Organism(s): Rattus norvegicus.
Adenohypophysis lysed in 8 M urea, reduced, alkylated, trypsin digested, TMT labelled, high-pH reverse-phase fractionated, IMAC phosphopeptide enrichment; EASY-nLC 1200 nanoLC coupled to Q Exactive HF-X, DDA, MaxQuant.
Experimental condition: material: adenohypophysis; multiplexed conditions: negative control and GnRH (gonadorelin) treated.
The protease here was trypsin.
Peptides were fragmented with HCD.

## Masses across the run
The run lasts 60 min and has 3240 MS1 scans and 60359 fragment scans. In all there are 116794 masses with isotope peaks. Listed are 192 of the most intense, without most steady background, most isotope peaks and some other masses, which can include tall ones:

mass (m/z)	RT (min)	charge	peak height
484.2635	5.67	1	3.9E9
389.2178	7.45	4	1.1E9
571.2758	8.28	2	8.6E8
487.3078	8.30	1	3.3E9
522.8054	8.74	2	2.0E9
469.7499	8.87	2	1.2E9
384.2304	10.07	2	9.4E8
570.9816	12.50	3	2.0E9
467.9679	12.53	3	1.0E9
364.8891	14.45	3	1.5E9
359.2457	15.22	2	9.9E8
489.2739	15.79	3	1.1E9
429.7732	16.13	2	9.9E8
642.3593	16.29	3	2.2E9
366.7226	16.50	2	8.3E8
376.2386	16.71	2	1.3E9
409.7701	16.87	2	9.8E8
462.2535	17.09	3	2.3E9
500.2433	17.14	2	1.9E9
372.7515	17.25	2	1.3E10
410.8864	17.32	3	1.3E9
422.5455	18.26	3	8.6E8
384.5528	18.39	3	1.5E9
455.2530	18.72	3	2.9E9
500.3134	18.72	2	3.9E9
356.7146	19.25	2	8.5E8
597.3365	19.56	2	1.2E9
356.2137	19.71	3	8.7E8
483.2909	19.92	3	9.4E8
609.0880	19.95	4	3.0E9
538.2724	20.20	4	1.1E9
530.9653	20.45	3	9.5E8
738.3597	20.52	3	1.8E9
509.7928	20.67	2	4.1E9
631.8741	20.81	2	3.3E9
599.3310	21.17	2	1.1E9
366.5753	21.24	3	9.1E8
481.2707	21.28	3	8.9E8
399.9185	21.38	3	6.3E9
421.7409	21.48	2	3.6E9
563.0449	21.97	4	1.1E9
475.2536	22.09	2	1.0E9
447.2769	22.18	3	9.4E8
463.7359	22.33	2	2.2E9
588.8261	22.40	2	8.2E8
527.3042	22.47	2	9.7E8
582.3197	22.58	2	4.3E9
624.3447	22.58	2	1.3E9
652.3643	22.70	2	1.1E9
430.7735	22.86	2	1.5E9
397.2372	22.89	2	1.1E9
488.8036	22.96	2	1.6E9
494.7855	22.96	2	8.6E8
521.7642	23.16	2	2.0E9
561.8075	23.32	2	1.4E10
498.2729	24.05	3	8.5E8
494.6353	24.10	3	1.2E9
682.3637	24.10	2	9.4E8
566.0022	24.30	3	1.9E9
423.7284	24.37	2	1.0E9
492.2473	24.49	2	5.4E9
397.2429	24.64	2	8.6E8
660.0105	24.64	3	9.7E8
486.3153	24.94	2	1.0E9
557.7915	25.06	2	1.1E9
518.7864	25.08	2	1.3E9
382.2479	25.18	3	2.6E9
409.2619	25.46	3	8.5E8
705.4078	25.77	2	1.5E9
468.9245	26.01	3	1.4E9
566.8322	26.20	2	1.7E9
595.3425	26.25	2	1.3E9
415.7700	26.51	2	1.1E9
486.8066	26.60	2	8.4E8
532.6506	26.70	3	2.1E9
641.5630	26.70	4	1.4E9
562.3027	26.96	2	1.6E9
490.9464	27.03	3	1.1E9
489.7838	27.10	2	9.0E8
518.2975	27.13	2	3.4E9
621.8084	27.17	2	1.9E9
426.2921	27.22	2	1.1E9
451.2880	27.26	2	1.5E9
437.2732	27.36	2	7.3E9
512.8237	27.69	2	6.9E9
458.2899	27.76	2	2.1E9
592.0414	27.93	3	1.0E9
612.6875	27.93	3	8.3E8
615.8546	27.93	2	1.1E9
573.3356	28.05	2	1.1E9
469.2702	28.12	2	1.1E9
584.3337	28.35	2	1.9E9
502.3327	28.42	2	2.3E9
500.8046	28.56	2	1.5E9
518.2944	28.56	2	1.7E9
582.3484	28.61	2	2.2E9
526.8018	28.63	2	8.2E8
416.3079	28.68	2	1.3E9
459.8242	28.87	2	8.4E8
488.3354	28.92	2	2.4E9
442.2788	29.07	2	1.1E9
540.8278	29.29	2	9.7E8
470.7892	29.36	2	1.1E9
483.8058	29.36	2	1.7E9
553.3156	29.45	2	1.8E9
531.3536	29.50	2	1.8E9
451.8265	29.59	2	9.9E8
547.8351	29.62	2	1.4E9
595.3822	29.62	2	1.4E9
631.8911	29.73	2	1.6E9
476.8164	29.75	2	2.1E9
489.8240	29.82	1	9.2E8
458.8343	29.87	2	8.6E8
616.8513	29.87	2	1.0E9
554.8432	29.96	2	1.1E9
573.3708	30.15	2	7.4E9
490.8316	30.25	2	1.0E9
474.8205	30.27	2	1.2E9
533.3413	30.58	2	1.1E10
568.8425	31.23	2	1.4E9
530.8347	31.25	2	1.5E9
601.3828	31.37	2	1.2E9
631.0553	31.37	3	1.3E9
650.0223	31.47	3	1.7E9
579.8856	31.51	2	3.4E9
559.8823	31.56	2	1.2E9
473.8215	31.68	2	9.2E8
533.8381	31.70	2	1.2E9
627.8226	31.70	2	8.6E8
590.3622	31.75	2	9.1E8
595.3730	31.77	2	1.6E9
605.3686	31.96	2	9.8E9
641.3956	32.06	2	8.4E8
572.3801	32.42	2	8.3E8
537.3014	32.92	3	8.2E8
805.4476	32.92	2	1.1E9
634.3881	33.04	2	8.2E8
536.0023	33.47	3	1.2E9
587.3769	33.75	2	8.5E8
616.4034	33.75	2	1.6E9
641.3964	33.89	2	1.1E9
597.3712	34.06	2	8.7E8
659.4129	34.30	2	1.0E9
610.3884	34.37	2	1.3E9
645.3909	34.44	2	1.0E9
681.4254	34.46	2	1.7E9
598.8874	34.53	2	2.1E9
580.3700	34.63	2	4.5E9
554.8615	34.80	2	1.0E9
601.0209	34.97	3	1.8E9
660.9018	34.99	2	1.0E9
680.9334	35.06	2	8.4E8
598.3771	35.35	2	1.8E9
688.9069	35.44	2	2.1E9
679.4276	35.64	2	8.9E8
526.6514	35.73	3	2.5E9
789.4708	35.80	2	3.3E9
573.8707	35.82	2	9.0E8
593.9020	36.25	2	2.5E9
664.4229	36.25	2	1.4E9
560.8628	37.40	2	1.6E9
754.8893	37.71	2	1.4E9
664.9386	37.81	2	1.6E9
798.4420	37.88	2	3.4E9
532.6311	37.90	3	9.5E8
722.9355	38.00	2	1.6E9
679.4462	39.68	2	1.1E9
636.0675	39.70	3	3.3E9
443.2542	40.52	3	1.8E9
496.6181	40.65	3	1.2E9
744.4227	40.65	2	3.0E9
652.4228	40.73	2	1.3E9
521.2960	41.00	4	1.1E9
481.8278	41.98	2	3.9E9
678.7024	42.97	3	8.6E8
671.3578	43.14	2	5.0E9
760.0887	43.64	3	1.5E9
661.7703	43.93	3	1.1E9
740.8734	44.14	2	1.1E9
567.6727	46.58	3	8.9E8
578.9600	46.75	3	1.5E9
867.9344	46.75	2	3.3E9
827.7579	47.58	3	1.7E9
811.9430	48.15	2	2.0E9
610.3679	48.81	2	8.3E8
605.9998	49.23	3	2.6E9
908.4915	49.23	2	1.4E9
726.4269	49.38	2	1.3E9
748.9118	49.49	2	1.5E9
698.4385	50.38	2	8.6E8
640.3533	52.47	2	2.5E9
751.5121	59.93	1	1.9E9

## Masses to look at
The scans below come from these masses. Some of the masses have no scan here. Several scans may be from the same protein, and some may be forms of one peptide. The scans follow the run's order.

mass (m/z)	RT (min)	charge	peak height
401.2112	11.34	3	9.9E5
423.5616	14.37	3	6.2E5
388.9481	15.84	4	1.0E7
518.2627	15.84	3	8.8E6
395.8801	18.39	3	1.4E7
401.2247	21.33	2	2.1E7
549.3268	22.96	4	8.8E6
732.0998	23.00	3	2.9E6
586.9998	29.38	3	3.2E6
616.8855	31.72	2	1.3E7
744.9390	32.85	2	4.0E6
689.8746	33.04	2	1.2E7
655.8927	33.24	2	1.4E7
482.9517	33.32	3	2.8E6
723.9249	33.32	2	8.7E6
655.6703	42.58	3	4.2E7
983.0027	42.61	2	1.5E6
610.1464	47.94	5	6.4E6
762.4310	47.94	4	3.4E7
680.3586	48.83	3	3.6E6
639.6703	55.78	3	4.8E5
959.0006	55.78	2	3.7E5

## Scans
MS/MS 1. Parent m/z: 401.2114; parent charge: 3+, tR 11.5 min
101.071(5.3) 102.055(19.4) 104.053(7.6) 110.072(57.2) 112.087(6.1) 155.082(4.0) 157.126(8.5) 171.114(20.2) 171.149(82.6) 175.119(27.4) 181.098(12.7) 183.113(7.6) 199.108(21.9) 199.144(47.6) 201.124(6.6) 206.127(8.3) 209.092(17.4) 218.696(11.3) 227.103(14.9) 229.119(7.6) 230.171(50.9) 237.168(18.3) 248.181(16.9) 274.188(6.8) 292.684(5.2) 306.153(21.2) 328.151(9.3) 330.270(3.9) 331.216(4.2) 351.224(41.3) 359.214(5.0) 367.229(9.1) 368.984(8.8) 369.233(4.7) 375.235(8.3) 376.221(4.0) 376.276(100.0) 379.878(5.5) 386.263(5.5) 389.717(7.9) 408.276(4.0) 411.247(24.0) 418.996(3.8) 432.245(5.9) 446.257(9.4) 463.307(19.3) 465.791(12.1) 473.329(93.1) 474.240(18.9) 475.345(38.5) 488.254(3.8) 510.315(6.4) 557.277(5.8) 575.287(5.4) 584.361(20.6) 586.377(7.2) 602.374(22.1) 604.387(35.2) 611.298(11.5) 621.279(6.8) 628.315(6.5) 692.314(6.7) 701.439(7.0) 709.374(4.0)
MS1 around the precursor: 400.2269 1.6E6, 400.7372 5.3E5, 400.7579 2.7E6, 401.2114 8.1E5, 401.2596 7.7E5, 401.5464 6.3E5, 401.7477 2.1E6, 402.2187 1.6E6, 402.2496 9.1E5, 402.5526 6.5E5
What each peak is:
175.119 y1 +R
274.188 y2 +V
411.247 y3 +H
206.127 y3²⁺
510.315 y4 +V
359.214 b1 +(+229.16)-E
474.240 b2 +D
621.279 b3 +M(+15.99)
692.314 b4 +A
557.277 b3-CH4SO
628.315 b4-CH4SO
331.216 a1
379.878 precursor-CH4SO³⁺
102.055 Imm-E
104.053 Imm-M
110.072 Imm-H
112.087 Imm-R-NH3
230.171 cleaved tag
Best candidate: (+229.16)-EDM(+15.99)AVHVR (0.99)
Protein: E3 ubiquitin-protein ligase HUWE1 (Huwe1, P51593)

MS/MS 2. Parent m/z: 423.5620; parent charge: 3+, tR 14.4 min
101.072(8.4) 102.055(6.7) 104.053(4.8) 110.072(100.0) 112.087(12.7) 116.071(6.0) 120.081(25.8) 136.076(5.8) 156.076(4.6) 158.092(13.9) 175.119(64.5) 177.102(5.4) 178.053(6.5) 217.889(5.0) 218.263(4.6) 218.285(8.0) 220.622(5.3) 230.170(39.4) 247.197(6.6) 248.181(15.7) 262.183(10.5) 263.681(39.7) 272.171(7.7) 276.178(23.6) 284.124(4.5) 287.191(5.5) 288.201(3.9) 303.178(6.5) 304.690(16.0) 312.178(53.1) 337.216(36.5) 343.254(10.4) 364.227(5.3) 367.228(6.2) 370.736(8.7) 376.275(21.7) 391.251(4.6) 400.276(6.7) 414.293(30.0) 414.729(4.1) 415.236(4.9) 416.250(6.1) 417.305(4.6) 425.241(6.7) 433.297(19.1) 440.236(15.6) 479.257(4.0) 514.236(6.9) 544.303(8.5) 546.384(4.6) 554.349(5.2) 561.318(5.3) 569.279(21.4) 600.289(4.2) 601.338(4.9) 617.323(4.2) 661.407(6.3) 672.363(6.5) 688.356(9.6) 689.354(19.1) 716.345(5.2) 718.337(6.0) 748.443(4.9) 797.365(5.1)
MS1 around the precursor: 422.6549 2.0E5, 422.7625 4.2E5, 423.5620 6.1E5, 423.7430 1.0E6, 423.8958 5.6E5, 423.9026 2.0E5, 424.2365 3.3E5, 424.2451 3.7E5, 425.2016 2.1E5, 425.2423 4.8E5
What each peak is:
175.119 y1 +R
312.178 y2 +H
514.236 y4 +SN(+0.98)
718.337 y6 +GF
343.254 b1 +(+229.16)-L
414.293 b2 +A
276.178 b3²⁺ +H
304.690 b4²⁺ +G
479.257 b7²⁺ +FSN(+0.98)
158.092 y1-NH3
110.072 Imm-H
112.087 Imm-R-NH3
120.081 Imm-F
230.170 cleaved tag
Best candidate: (+229.16)-LAHGFSN(+0.98)HR (0.99)
Protein: E3 ubiquitin-protein ligase HUWE1 (Huwe1, P51593)

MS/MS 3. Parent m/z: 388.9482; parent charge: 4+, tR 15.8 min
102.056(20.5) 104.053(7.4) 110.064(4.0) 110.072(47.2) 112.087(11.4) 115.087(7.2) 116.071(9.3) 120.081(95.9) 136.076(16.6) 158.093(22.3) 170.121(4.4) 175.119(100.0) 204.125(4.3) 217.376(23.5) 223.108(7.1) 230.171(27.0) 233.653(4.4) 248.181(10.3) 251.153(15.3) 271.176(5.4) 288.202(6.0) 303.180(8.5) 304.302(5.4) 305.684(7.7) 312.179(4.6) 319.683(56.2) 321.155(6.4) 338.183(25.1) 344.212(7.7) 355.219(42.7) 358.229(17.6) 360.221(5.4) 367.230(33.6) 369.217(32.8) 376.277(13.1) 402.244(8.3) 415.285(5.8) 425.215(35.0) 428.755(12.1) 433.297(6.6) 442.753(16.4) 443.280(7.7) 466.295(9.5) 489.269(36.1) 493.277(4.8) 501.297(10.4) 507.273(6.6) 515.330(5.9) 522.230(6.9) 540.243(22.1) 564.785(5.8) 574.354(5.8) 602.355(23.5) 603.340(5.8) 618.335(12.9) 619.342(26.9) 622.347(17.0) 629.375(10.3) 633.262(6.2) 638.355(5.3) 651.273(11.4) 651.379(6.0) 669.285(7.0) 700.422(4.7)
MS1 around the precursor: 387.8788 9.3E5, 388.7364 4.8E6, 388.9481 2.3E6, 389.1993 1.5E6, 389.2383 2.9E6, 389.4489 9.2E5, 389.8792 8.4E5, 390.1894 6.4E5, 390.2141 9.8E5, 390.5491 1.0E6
What each peak is:
175.119 y1 +R
338.183 y2 +Y
425.215 y3 +S
540.243 y4 +D
669.285 y5 +E
501.297 b2 +(+229.16)-RD
251.153 b2²⁺
638.355 b3 +H
319.683 b3²⁺
369.217 b4²⁺ +V
442.753 b5²⁺ +F
507.273 b6²⁺ +E
564.785 b7²⁺ +D
158.093 y1-NH3
321.155 y2-NH3
522.230 y4-H2O
651.273 y5-H2O
102.056 Imm-E
110.072 Imm-H
112.087 Imm-R-NH3
120.081 Imm-F
136.076 Imm-Y
230.171 cleaved tag
Best candidate: (+229.16)-RDHVFEDSYR (0.99)
Protein: E3 ubiquitin-protein ligase HUWE1 (Huwe1, P51593)
Likely co-fragmented peptide: (+229.16)-HVANIVQR, charge 3, m/z 389.24; its peaks: y2 303.180, y3 402.244, b2 466.295, y4 515.330, y5 629.375, b4 651.379

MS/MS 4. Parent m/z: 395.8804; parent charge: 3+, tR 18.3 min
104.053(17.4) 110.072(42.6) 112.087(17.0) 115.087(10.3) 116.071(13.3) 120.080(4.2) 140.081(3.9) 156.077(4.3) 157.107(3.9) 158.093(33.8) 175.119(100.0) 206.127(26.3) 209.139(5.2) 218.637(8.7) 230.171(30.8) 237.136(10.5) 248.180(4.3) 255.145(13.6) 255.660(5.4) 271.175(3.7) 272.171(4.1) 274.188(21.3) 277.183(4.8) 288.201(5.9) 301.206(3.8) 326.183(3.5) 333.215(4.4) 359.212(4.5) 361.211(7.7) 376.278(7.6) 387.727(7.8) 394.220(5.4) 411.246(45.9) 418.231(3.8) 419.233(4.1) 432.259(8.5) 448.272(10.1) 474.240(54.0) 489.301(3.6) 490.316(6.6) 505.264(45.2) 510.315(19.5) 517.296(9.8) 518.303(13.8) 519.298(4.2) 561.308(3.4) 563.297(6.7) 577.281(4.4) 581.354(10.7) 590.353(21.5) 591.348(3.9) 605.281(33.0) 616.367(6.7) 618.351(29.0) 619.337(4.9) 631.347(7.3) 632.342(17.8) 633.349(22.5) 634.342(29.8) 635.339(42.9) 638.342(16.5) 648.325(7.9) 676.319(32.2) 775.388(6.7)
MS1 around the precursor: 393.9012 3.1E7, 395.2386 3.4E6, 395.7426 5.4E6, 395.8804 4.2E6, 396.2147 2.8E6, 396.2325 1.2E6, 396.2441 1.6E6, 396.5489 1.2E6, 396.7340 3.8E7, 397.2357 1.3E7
Relative to scan 1, the neutral mass is about 15.99 Da lighter. Recurring here: that scan's b1, b2, y1, y2, y3, y3²⁺ and y4. Shifted by that mass: scan 1's b3 to 605.281, b4 to 676.319.
What each peak is:
175.119 y1 +R
274.188 y2 +V
411.246 y3 +H
206.127 y3²⁺
510.315 y4 +V
255.660 y4²⁺
581.354 y5 +A
359.212 b1 +(+229.16)-E
474.240 b2 +D
605.281 b3 +M
676.319 b4 +A
775.388 b5 +V
157.107 y1-H2O
158.093 y1-NH3
394.220 y3-NH3
577.281 a3
648.325 a4
209.139 internal VH-CO
237.136 internal VH
104.053 Imm-M
110.072 Imm-H
112.087 Imm-R-NH3
230.171 cleaved tag
Best candidate: (+229.16)-EDMAVHVR (0.99)
Protein: E3 ubiquitin-protein ligase HUWE1 (Huwe1, P51593)

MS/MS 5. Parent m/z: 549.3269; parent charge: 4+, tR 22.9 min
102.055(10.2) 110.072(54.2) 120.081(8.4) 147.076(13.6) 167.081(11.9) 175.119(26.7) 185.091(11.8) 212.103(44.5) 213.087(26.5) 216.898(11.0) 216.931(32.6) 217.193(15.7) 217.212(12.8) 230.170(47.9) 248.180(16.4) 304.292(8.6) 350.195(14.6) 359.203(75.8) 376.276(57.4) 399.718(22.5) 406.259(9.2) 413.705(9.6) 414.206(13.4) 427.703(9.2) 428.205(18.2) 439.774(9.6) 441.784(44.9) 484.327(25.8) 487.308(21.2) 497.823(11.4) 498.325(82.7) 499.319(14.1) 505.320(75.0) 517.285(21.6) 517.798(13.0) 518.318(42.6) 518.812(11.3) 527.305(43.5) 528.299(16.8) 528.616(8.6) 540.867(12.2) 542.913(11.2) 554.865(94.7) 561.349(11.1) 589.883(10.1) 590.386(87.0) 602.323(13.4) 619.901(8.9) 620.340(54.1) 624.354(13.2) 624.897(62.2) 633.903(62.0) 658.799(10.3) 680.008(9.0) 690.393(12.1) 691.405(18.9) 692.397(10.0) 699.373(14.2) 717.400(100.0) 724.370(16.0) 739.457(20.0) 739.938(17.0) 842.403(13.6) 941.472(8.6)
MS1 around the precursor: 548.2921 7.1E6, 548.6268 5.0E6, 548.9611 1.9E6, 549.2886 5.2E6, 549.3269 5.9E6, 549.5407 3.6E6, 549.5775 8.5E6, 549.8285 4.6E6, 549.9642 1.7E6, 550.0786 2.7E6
What each peak is:
376.276 y1 +K(+229.16)
505.320 y2 +E
620.340 y3 +D
717.400 y4 +P
359.203 y4²⁺
692.397 y11²⁺
406.259 b3²⁺ +(+229.16)-K(+229.16)HS
441.784 b4²⁺ +A
498.325 b5²⁺ +I
554.865 b6²⁺ +L
590.386 b7²⁺ +A
633.903 b8²⁺ +S
739.457 b10²⁺ +PN
487.308 y2-H2O
350.195 y4-H2O²⁺
624.897 b8-H2O²⁺
167.081 internal SP-H2O
185.091 internal SP
212.103 internal PN
213.087 internal PD
102.055 Imm-E
110.072 Imm-H
230.170 cleaved tag
Best candidate: (+229.16)-K(+229.16)HSAILASPNPDEK(+229.16) (0.99)
Protein: Syntaxin-1A (Stx1a, P32851)

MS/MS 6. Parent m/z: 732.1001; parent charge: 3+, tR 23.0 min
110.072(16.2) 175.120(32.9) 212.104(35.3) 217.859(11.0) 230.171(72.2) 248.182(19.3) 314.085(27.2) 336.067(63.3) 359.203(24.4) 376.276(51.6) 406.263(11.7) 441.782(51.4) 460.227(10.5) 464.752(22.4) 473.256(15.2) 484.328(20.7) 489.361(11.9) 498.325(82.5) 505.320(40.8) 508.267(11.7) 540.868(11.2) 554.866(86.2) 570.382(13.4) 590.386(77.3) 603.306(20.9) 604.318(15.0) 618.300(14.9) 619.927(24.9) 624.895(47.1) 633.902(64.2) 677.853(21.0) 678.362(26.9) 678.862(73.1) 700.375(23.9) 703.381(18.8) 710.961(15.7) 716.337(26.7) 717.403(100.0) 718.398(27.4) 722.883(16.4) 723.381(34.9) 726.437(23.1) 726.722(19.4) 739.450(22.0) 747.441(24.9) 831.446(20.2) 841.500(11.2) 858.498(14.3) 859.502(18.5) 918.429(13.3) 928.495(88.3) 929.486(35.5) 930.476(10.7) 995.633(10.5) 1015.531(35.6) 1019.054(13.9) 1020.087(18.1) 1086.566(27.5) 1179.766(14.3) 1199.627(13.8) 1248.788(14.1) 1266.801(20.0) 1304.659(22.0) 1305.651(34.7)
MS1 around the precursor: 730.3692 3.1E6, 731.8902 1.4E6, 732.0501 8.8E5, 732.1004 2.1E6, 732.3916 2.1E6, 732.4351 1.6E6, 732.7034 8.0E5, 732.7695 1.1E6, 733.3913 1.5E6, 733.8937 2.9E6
Same neutral mass as scan 5, at another charge and at about the same time. Recurring here: scan 5's b6²⁺, b7²⁺, b8²⁺, b10²⁺, y1, y2, y4 and y4²⁺.
What each peak is:
376.276 y1 +K(+229.16)
505.320 y2 +E
717.403 y4 +PD
359.203 y4²⁺
831.446 y5 +N
928.495 y6 +P
464.752 y6²⁺
1015.531 y7 +S
508.267 y7²⁺
1086.566 y8 +A
406.263 b3²⁺ +(+229.16)-K(+229.16)HS
441.782 b4²⁺ +A
995.633 b5 +I
498.325 b5²⁺
554.866 b6²⁺ +L
1179.766 b7 +A
590.386 b7²⁺
1266.801 b8 +S
633.902 b8²⁺
739.450 b10²⁺ +PN
700.375 y4-NH3
1248.788 b8-H2O
624.895 b8-H2O²⁺
212.104 internal PN
110.072 Imm-H
230.171 cleaved tag
Best candidate: (+229.16)-K(+229.16)HSAILASPNPDEK(+229.16) (0.99)
Protein: Syntaxin-1A (Stx1a, P32851)

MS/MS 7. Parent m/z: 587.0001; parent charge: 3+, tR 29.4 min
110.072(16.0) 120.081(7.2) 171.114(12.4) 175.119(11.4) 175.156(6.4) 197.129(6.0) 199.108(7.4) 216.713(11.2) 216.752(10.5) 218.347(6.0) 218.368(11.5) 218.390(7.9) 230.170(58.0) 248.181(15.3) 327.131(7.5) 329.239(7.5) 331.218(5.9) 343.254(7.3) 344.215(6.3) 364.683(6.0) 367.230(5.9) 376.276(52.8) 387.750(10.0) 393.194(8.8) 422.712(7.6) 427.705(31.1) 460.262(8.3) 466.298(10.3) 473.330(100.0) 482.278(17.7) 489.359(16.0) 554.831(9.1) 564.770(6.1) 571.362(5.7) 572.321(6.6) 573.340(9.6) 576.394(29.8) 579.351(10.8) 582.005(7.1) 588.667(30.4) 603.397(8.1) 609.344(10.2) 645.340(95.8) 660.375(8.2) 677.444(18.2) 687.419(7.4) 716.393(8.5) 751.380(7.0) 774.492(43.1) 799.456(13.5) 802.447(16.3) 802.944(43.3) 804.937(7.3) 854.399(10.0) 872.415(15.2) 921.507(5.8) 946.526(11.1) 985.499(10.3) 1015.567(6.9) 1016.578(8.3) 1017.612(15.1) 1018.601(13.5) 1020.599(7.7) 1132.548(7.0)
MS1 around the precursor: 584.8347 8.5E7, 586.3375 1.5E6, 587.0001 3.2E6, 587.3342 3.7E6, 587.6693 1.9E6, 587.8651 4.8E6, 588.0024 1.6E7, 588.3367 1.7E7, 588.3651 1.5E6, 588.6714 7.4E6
What each peak is:
376.276 y1 +K(+229.16)
489.359 y2 +L
576.394 y3 +S
677.444 y4 +T
774.492 y5 +P
387.750 y5²⁺
367.230 b1 +(+229.16)-H
466.298 b2 +V
364.683 b4²⁺ +M(+15.99)D
393.194 b5²⁺ +G
872.415 b6 +S
985.499 b7 +L
854.399 b6-H2O
427.705 b6-H2O²⁺
110.072 Imm-H
230.170 cleaved tag
Best candidate: (+229.16)-HVM(+15.99)DGSLPTSLK(+229.16) (0.99)
Protein: E3 ubiquitin-protein ligase HUWE1 (Huwe1, P51593)

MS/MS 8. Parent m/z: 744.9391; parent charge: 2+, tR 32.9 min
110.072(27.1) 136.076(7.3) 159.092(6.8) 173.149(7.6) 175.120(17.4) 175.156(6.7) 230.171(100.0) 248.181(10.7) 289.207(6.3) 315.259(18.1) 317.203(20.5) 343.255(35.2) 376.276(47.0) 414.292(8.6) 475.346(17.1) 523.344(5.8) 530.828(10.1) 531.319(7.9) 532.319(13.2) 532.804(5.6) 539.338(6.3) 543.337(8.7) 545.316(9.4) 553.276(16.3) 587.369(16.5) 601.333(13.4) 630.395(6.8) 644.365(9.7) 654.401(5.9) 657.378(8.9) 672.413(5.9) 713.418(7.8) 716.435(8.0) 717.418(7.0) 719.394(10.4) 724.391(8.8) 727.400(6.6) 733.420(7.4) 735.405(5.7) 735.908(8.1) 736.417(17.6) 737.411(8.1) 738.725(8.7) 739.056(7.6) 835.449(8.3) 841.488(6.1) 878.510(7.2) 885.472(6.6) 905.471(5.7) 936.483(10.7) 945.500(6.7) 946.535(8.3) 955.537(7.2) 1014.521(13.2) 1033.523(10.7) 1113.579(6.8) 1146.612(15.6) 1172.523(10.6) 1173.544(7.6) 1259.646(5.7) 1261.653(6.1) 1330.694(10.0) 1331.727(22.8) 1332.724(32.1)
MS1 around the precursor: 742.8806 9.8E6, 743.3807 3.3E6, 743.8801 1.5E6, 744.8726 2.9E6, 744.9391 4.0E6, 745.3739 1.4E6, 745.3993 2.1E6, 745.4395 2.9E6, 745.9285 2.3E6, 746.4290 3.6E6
What each peak is:
376.276 y1 +K(+229.16)
475.346 y2 +V
733.420 y4 +EE
946.535 y6 +NV
1146.612 y8 +AE
343.255 b1 +(+229.16)-I
414.292 b2 +A
543.337 b3 +E
657.378 b4 +N
885.472 b6 +VE
1014.521 b7 +E
1113.579 b8 +V
587.369 y3-NH3
315.259 a1
736.417 precursor-NH3²⁺
230.171 cleaved tag
Best candidate: (+229.16)-IAENVEEVK(+229.16) (0.99)
Protein: Syntaxin-1A (Stx1a, P32851)

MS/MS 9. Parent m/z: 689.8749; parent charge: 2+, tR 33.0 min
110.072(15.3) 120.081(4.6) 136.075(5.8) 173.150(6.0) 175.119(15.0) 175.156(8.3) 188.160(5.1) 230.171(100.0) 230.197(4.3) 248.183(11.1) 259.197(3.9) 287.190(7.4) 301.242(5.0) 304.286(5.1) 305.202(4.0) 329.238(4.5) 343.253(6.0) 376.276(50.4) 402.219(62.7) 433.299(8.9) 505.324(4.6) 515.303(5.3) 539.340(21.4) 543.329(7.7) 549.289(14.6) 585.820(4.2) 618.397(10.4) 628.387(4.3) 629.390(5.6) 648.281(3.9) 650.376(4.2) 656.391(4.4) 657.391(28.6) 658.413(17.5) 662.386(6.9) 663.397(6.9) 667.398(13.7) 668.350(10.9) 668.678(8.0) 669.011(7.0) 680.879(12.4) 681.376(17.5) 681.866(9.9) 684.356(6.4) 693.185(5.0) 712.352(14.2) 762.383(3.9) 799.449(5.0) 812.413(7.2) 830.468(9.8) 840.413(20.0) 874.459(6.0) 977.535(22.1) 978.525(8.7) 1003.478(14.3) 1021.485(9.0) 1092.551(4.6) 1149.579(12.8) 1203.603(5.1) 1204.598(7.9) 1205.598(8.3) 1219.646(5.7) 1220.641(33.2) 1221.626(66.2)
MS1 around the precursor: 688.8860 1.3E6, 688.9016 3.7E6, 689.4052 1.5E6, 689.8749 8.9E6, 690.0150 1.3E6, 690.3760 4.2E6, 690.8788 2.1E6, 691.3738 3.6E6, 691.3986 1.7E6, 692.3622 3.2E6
What each peak is:
376.276 y1 +K(+229.16)
539.340 y2 +Y
667.398 y3 +Q
830.468 y4 +Y
977.535 y5 +F
1092.551 y6 +D
287.190 b1 +(+229.16)-G
402.219 b2 +D
549.289 b3 +F
712.352 b4 +Y
840.413 b5 +Q
1003.478 b6 +Y
650.376 y3-NH3
259.197 a1
684.356 a4
812.413 a5
680.879 precursor-H2O²⁺
120.081 Imm-F
136.075 Imm-Y
230.171 cleaved tag
681.376 precursor-H2O²⁺ isotope
Best candidate: (+229.16)-GDFYQYK(+229.16) (0.99)
Protein: Complement C5 (C5, P08650)

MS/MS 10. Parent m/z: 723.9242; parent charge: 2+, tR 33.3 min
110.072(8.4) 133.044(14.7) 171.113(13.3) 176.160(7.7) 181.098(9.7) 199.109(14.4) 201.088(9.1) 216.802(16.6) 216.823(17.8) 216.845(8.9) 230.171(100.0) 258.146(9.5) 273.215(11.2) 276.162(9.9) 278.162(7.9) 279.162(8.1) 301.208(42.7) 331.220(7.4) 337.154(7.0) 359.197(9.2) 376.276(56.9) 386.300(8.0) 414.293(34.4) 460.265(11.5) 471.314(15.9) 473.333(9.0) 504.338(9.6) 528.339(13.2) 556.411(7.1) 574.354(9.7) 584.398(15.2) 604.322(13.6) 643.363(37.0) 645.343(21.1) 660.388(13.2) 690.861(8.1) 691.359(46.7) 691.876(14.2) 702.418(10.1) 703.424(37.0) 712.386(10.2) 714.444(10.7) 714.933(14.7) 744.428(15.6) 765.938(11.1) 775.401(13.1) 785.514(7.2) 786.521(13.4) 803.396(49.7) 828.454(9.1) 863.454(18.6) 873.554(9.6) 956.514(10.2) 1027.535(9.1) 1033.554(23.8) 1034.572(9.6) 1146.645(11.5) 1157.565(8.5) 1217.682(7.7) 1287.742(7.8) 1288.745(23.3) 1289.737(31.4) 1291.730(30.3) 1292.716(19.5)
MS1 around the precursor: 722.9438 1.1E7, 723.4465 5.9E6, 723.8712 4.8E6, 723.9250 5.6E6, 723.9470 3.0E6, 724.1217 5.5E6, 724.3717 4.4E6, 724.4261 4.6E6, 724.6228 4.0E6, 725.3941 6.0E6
What each peak is:
376.276 y1 +K(+229.16)
703.424 y4 +PTE
863.454 y5 +C(+57.02)
1033.554 y7 +GI
1146.645 y8 +I
301.208 b1 +(+229.16)-A
414.293 b2 +I
471.314 b3 +G
584.398 b4 +I
744.428 b5 +C(+57.02)
273.215 a1
386.300 a2
133.044 Imm-C(cam)
230.171 cleaved tag
Best candidate: (+229.16)-AIGIC(+57.02)PTEK(+229.16) (0.99)
Protein: Complement C5 (C5, P08650)

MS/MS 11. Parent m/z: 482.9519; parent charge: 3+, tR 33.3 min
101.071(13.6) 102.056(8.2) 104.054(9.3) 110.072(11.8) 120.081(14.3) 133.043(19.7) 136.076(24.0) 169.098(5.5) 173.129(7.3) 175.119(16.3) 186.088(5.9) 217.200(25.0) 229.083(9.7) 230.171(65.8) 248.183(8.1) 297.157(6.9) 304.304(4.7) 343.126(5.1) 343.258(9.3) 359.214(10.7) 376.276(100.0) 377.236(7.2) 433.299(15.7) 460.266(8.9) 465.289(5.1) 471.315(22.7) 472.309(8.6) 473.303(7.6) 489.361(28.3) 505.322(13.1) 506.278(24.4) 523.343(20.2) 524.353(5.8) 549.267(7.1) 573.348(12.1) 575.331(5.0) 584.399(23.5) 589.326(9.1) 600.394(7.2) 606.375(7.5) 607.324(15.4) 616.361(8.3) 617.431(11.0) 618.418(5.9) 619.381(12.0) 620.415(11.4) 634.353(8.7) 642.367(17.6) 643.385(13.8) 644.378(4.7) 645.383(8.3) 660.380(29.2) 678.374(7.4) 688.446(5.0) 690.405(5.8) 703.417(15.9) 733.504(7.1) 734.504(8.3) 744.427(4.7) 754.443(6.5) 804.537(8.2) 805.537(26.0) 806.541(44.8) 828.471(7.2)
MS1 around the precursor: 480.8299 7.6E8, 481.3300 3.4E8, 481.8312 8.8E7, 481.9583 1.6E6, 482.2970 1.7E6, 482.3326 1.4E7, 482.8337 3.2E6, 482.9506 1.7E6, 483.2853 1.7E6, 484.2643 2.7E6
Same neutral mass as scan 10, at another charge and at about the same time. Shared peaks include scan 10's b3, b4, b5, y1 and y4.
What each peak is:
376.276 y1 +K(+229.16)
505.322 y2 +E
606.375 y3 +T
703.417 y4 +P
471.315 b3 +(+229.16)-AIG
584.399 b4 +I
744.427 b5 +C(+57.02)
102.056 Imm-E
133.043 Imm-C(cam)
230.171 cleaved tag
Best candidate: (+229.16)-AIGIC(+57.02)PTEK(+229.16) (0.99)
Protein: Complement C5 (C5, P08650)

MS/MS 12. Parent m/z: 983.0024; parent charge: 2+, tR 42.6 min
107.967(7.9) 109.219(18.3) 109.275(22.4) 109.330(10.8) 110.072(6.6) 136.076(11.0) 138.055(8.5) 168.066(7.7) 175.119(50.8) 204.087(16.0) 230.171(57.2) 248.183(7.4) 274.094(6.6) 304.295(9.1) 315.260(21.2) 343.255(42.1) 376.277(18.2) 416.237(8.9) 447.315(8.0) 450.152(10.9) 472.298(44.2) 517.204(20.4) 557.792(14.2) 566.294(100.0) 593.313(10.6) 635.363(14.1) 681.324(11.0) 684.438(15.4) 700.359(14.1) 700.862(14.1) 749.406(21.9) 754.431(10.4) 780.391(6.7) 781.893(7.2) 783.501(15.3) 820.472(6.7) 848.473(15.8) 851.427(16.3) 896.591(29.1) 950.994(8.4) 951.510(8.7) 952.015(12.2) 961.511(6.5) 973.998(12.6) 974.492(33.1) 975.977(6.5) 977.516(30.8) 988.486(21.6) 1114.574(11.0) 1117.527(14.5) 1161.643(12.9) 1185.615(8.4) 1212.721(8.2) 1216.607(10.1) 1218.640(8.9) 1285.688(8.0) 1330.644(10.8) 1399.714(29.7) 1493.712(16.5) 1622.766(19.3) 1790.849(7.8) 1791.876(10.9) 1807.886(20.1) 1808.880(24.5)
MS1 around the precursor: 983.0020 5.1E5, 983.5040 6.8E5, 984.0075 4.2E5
What each peak is:
175.119 y1 +R
566.294 y4 +YVE
681.324 y5 +D
780.391 y6 +V
851.427 y7 +A
988.486 y8 +H
1117.527 y9 +E
1216.607 y10 +V
1330.644 y11 +N
1493.712 y12 +Y
1622.766 y13 +E
343.255 b1 +(+229.16)-I
472.298 b2 +E
635.363 b3 +Y
749.406 b4 +N
848.473 b5 +V
977.516 b6 +E
1114.574 b7 +H
557.792 b7²⁺
1185.615 b8 +A
593.313 b8²⁺
1399.714 b10 +VD
700.359 b10²⁺
781.893 b11²⁺ +Y
315.260 a1
973.998 precursor-H2O²⁺
974.492 precursor-NH3²⁺
110.072 Imm-H
136.076 Imm-Y
230.171 cleaved tag
700.862 b10²⁺ isotope
Best candidate: (+229.16)-IEYNVEHAVDYVER (0.99)
Protein: Syntaxin-1A (Stx1a, P32851)

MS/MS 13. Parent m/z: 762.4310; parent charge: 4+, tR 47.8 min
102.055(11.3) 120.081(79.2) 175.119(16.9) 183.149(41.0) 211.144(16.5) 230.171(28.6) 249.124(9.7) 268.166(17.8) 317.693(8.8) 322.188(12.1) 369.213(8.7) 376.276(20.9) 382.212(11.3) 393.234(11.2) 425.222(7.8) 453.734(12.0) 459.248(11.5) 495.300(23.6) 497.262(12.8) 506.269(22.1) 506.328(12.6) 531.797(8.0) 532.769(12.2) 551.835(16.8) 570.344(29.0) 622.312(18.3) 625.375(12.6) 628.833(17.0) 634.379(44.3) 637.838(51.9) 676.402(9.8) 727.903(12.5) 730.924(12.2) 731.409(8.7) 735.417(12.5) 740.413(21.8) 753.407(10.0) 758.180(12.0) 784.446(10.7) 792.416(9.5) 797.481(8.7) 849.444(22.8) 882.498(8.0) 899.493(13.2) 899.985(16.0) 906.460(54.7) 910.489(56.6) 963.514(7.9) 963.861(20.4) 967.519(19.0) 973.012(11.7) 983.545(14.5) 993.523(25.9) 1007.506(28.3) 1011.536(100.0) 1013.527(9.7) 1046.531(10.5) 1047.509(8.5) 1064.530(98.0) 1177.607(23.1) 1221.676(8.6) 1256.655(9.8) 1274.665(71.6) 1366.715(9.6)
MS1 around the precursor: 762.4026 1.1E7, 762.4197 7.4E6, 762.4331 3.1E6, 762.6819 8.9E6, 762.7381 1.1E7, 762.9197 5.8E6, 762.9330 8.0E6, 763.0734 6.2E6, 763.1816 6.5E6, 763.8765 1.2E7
What each peak is:
376.276 y1 +K(+229.16)
570.344 y5²⁺
727.903 y8²⁺ +AED
784.446 y9²⁺ +L
899.493 y11²⁺ +TE
973.012 y12²⁺ +F
495.300 b4²⁺
551.835 b5²⁺ +L
625.375 b6²⁺ +F
740.413 b8²⁺ +TE
1366.715 y7-NH3
731.409 b8-H2O²⁺
758.180 precursor-NH3⁴⁺
102.055 Imm-E
120.081 Imm-F
230.171 cleaved tag
Best candidate: (+229.16)-K(+229.16)C(+57.02)LELFTELAEDK(+229.16)ENYK(+229.16) (0.90)
Protein: Heat shock protein HSP 90-alpha (Hsp90aa1, P82995)
Likely co-fragmented peptide: (+229.16)-YLQEFTPLGTGGGLYHFR, charge 3, m/z 762.40; its peaks: y1 175.119, y2 322.188, y3 459.248, y4 622.312, b3 634.379, y6 792.416, y7 849.444, y8 906.460, b5 910.489, y9 1007.506, b6 1011.536, y10 1064.530, y11 1177.607, b8 1221.676, y12 1274.665

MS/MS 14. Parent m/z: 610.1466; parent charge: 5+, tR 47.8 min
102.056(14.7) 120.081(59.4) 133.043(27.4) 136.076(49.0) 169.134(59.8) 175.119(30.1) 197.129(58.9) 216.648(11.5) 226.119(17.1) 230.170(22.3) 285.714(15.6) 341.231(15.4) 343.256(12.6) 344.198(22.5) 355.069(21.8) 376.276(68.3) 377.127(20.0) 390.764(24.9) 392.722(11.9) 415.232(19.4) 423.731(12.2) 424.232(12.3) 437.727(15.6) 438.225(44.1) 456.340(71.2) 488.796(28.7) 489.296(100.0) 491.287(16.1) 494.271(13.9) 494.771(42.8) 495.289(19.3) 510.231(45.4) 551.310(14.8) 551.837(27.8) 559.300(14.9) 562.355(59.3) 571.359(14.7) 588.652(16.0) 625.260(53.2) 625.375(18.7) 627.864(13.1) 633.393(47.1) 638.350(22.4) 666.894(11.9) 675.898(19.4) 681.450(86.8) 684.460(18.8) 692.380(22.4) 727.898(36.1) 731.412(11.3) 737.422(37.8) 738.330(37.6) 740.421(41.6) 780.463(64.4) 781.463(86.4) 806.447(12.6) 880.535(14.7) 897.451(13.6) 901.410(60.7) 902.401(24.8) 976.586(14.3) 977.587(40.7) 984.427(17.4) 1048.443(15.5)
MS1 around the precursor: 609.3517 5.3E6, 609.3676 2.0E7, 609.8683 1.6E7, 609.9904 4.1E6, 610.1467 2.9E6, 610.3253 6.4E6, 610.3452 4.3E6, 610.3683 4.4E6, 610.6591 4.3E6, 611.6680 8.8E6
The same neutral mass as scan 13, at another charge and at about the same time. The peaks in common include that scan's b5²⁺, b6²⁺, b8²⁺, y1 and y8²⁺.
What each peak is:
376.276 y1 +K(+229.16)
627.864 y6²⁺
692.380 y7²⁺ +E
727.898 y8²⁺ +A
551.837 b5²⁺
625.375 b6²⁺ +F
675.898 b7²⁺ +T
740.421 b8²⁺ +E
666.894 b7-H2O²⁺
731.412 b8-H2O²⁺
102.056 Imm-E
120.081 Imm-F
133.043 Imm-C(cam)
136.076 Imm-Y
230.170 cleaved tag
Best candidate: (+229.16)-K(+229.16)C(+57.02)LELFTELAEDK(+229.16)ENYK(+229.16) (0.98)
Protein: Heat shock protein HSP 90-alpha (Hsp90aa1, P82995)

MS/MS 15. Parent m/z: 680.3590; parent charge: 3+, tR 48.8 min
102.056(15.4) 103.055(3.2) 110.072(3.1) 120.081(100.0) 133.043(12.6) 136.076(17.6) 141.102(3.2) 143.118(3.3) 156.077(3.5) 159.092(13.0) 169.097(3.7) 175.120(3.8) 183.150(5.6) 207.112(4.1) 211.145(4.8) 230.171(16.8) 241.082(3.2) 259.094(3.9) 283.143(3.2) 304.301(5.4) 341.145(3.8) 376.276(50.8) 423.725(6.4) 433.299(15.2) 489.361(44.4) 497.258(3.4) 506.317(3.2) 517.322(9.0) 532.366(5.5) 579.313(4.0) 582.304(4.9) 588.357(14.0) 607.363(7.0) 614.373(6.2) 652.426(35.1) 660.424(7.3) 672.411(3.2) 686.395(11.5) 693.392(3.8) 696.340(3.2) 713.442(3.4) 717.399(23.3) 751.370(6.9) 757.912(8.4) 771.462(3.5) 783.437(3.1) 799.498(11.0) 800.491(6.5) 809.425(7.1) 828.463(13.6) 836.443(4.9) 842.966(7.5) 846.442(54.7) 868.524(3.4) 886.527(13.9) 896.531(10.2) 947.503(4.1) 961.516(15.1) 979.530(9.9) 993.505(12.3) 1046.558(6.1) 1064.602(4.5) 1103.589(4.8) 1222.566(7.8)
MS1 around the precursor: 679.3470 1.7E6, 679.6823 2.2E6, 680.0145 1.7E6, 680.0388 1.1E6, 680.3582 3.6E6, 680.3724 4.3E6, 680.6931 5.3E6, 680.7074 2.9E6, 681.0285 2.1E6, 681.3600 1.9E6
What each peak is:
376.276 y1 +K(+229.16)
489.361 y2 +L
652.426 y3 +Y
799.498 y4 +F
886.527 y5 +S
1046.558 y6 +C(+57.02)
517.322 b3 +(+229.16)-TSV
588.357 b4 +A
717.399 b5 +E
846.442 b6 +E
993.505 b7 +F
868.524 y5-H2O
1222.566 b9-H2O
241.082 internal EE-H2O
259.094 internal EE
102.056 Imm-E
120.081 Imm-F
133.043 Imm-C(cam)
136.076 Imm-Y
230.171 cleaved tag
Best candidate: (+229.16)-TSVAEEFC(+57.02)SFYLK(+229.16) (0.99)
Protein: Complement C5 (C5, P08650)

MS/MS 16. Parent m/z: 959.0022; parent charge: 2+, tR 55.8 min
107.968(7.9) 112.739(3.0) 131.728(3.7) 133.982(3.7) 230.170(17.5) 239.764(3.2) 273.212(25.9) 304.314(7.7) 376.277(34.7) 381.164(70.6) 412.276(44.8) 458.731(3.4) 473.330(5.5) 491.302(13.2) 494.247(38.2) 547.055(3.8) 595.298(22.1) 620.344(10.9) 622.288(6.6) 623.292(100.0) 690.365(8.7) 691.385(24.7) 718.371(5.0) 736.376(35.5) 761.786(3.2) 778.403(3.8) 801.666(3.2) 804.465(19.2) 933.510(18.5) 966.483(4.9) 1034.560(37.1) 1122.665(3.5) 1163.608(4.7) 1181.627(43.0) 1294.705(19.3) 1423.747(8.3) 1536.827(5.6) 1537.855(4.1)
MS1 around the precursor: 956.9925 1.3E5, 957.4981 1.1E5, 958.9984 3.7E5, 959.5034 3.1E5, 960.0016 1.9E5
What each peak is:
376.277 y1 +K(+229.16)
491.302 y2 +D
620.344 y3 +E
691.385 y4 +A
804.465 y5 +L
933.510 y6 +E
1034.560 y7 +T
1181.627 y8 +F
1294.705 y9 +L
1423.747 y10 +E
1536.827 y11 +L
381.164 b1 +(+229.16)-C(+47.98)
494.247 b2 +L
623.292 b3 +E
736.376 b4 +L
1163.608 y8-H2O
718.371 b4-H2O
966.483 b6-H2O
595.298 a3
230.170 cleaved tag
Best candidate: (+229.16)-C(+47.98)LELFTELAEDK(+229.16) (0.90)
Protein: Heat shock protein HSP 90-alpha (Hsp90aa1, P82995)

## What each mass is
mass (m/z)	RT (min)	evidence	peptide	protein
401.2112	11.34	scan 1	(+229.16)-EDM(+15.99)AVHVR	Huwe1
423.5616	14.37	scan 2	(+229.16)-LAHGFSN(+0.98)HR	Huwe1
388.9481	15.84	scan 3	(+229.16)-RDHVFEDSYR	Huwe1
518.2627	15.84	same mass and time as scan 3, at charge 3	(+229.16)-RDHVFEDSYR	Huwe1
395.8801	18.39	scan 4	(+229.16)-EDMAVHVR	Huwe1
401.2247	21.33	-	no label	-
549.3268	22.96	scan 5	(+229.16)-K(+229.16)HSAILASPNPDEK(+229.16)	Stx1a
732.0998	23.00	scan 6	(+229.16)-K(+229.16)HSAILASPNPDEK(+229.16)	Stx1a
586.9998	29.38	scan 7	(+229.16)-HVM(+15.99)DGSLPTSLK(+229.16)	Huwe1
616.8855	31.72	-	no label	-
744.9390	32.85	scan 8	(+229.16)-IAENVEEVK(+229.16)	Stx1a
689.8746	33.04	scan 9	(+229.16)-GDFYQYK(+229.16)	C5
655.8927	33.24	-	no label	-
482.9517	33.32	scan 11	(+229.16)-AIGIC(+57.02)PTEK(+229.16)	C5
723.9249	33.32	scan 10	(+229.16)-AIGIC(+57.02)PTEK(+229.16)	C5
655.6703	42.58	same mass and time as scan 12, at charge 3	(+229.16)-IEYNVEHAVDYVER	Stx1a
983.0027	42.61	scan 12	(+229.16)-IEYNVEHAVDYVER	Stx1a
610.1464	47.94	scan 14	(+229.16)-K(+229.16)C(+57.02)LELFTELAEDK(+229.16)ENYK(+229.16)	Hsp90aa1
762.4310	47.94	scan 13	(+229.16)-K(+229.16)C(+57.02)LELFTELAEDK(+229.16)ENYK(+229.16)	Hsp90aa1
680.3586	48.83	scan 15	(+229.16)-TSVAEEFC(+57.02)SFYLK(+229.16)	C5
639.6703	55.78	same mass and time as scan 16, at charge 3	(+229.16)-C(+47.98)LELFTELAEDK(+229.16)	Hsp90aa1
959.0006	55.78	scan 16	(+229.16)-C(+47.98)LELFTELAEDK(+229.16)	Hsp90aa1

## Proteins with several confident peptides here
- Scans 1, 2, 3, 4 and 7: 4 peptides of E3 ubiquitin-protein ligase HUWE1 (Huwe1, P51593). These scans cover residues 263-271, 606-617 and 4095-4112 of its 4454 residues.
- Scans 5, 6, 8 and 12: 3 peptides of Syntaxin-1A (Stx1a, P32851). These scans cover residues 47-55, 57-70 and 233-246 of its 288 residues.
- Scans 9, 10, 11 and 15: 3 peptides of Complement C5 (C5, P08650). These scans cover residues 1159-1167, 1325-1331 and 1372-1384 of its 1681 residues.
- Scans 13, 14 and 16: 2 peptides of Heat shock protein HSP 90-alpha (Hsp90aa1, P82995). These scans cover residues 420-436 of its 733 residues.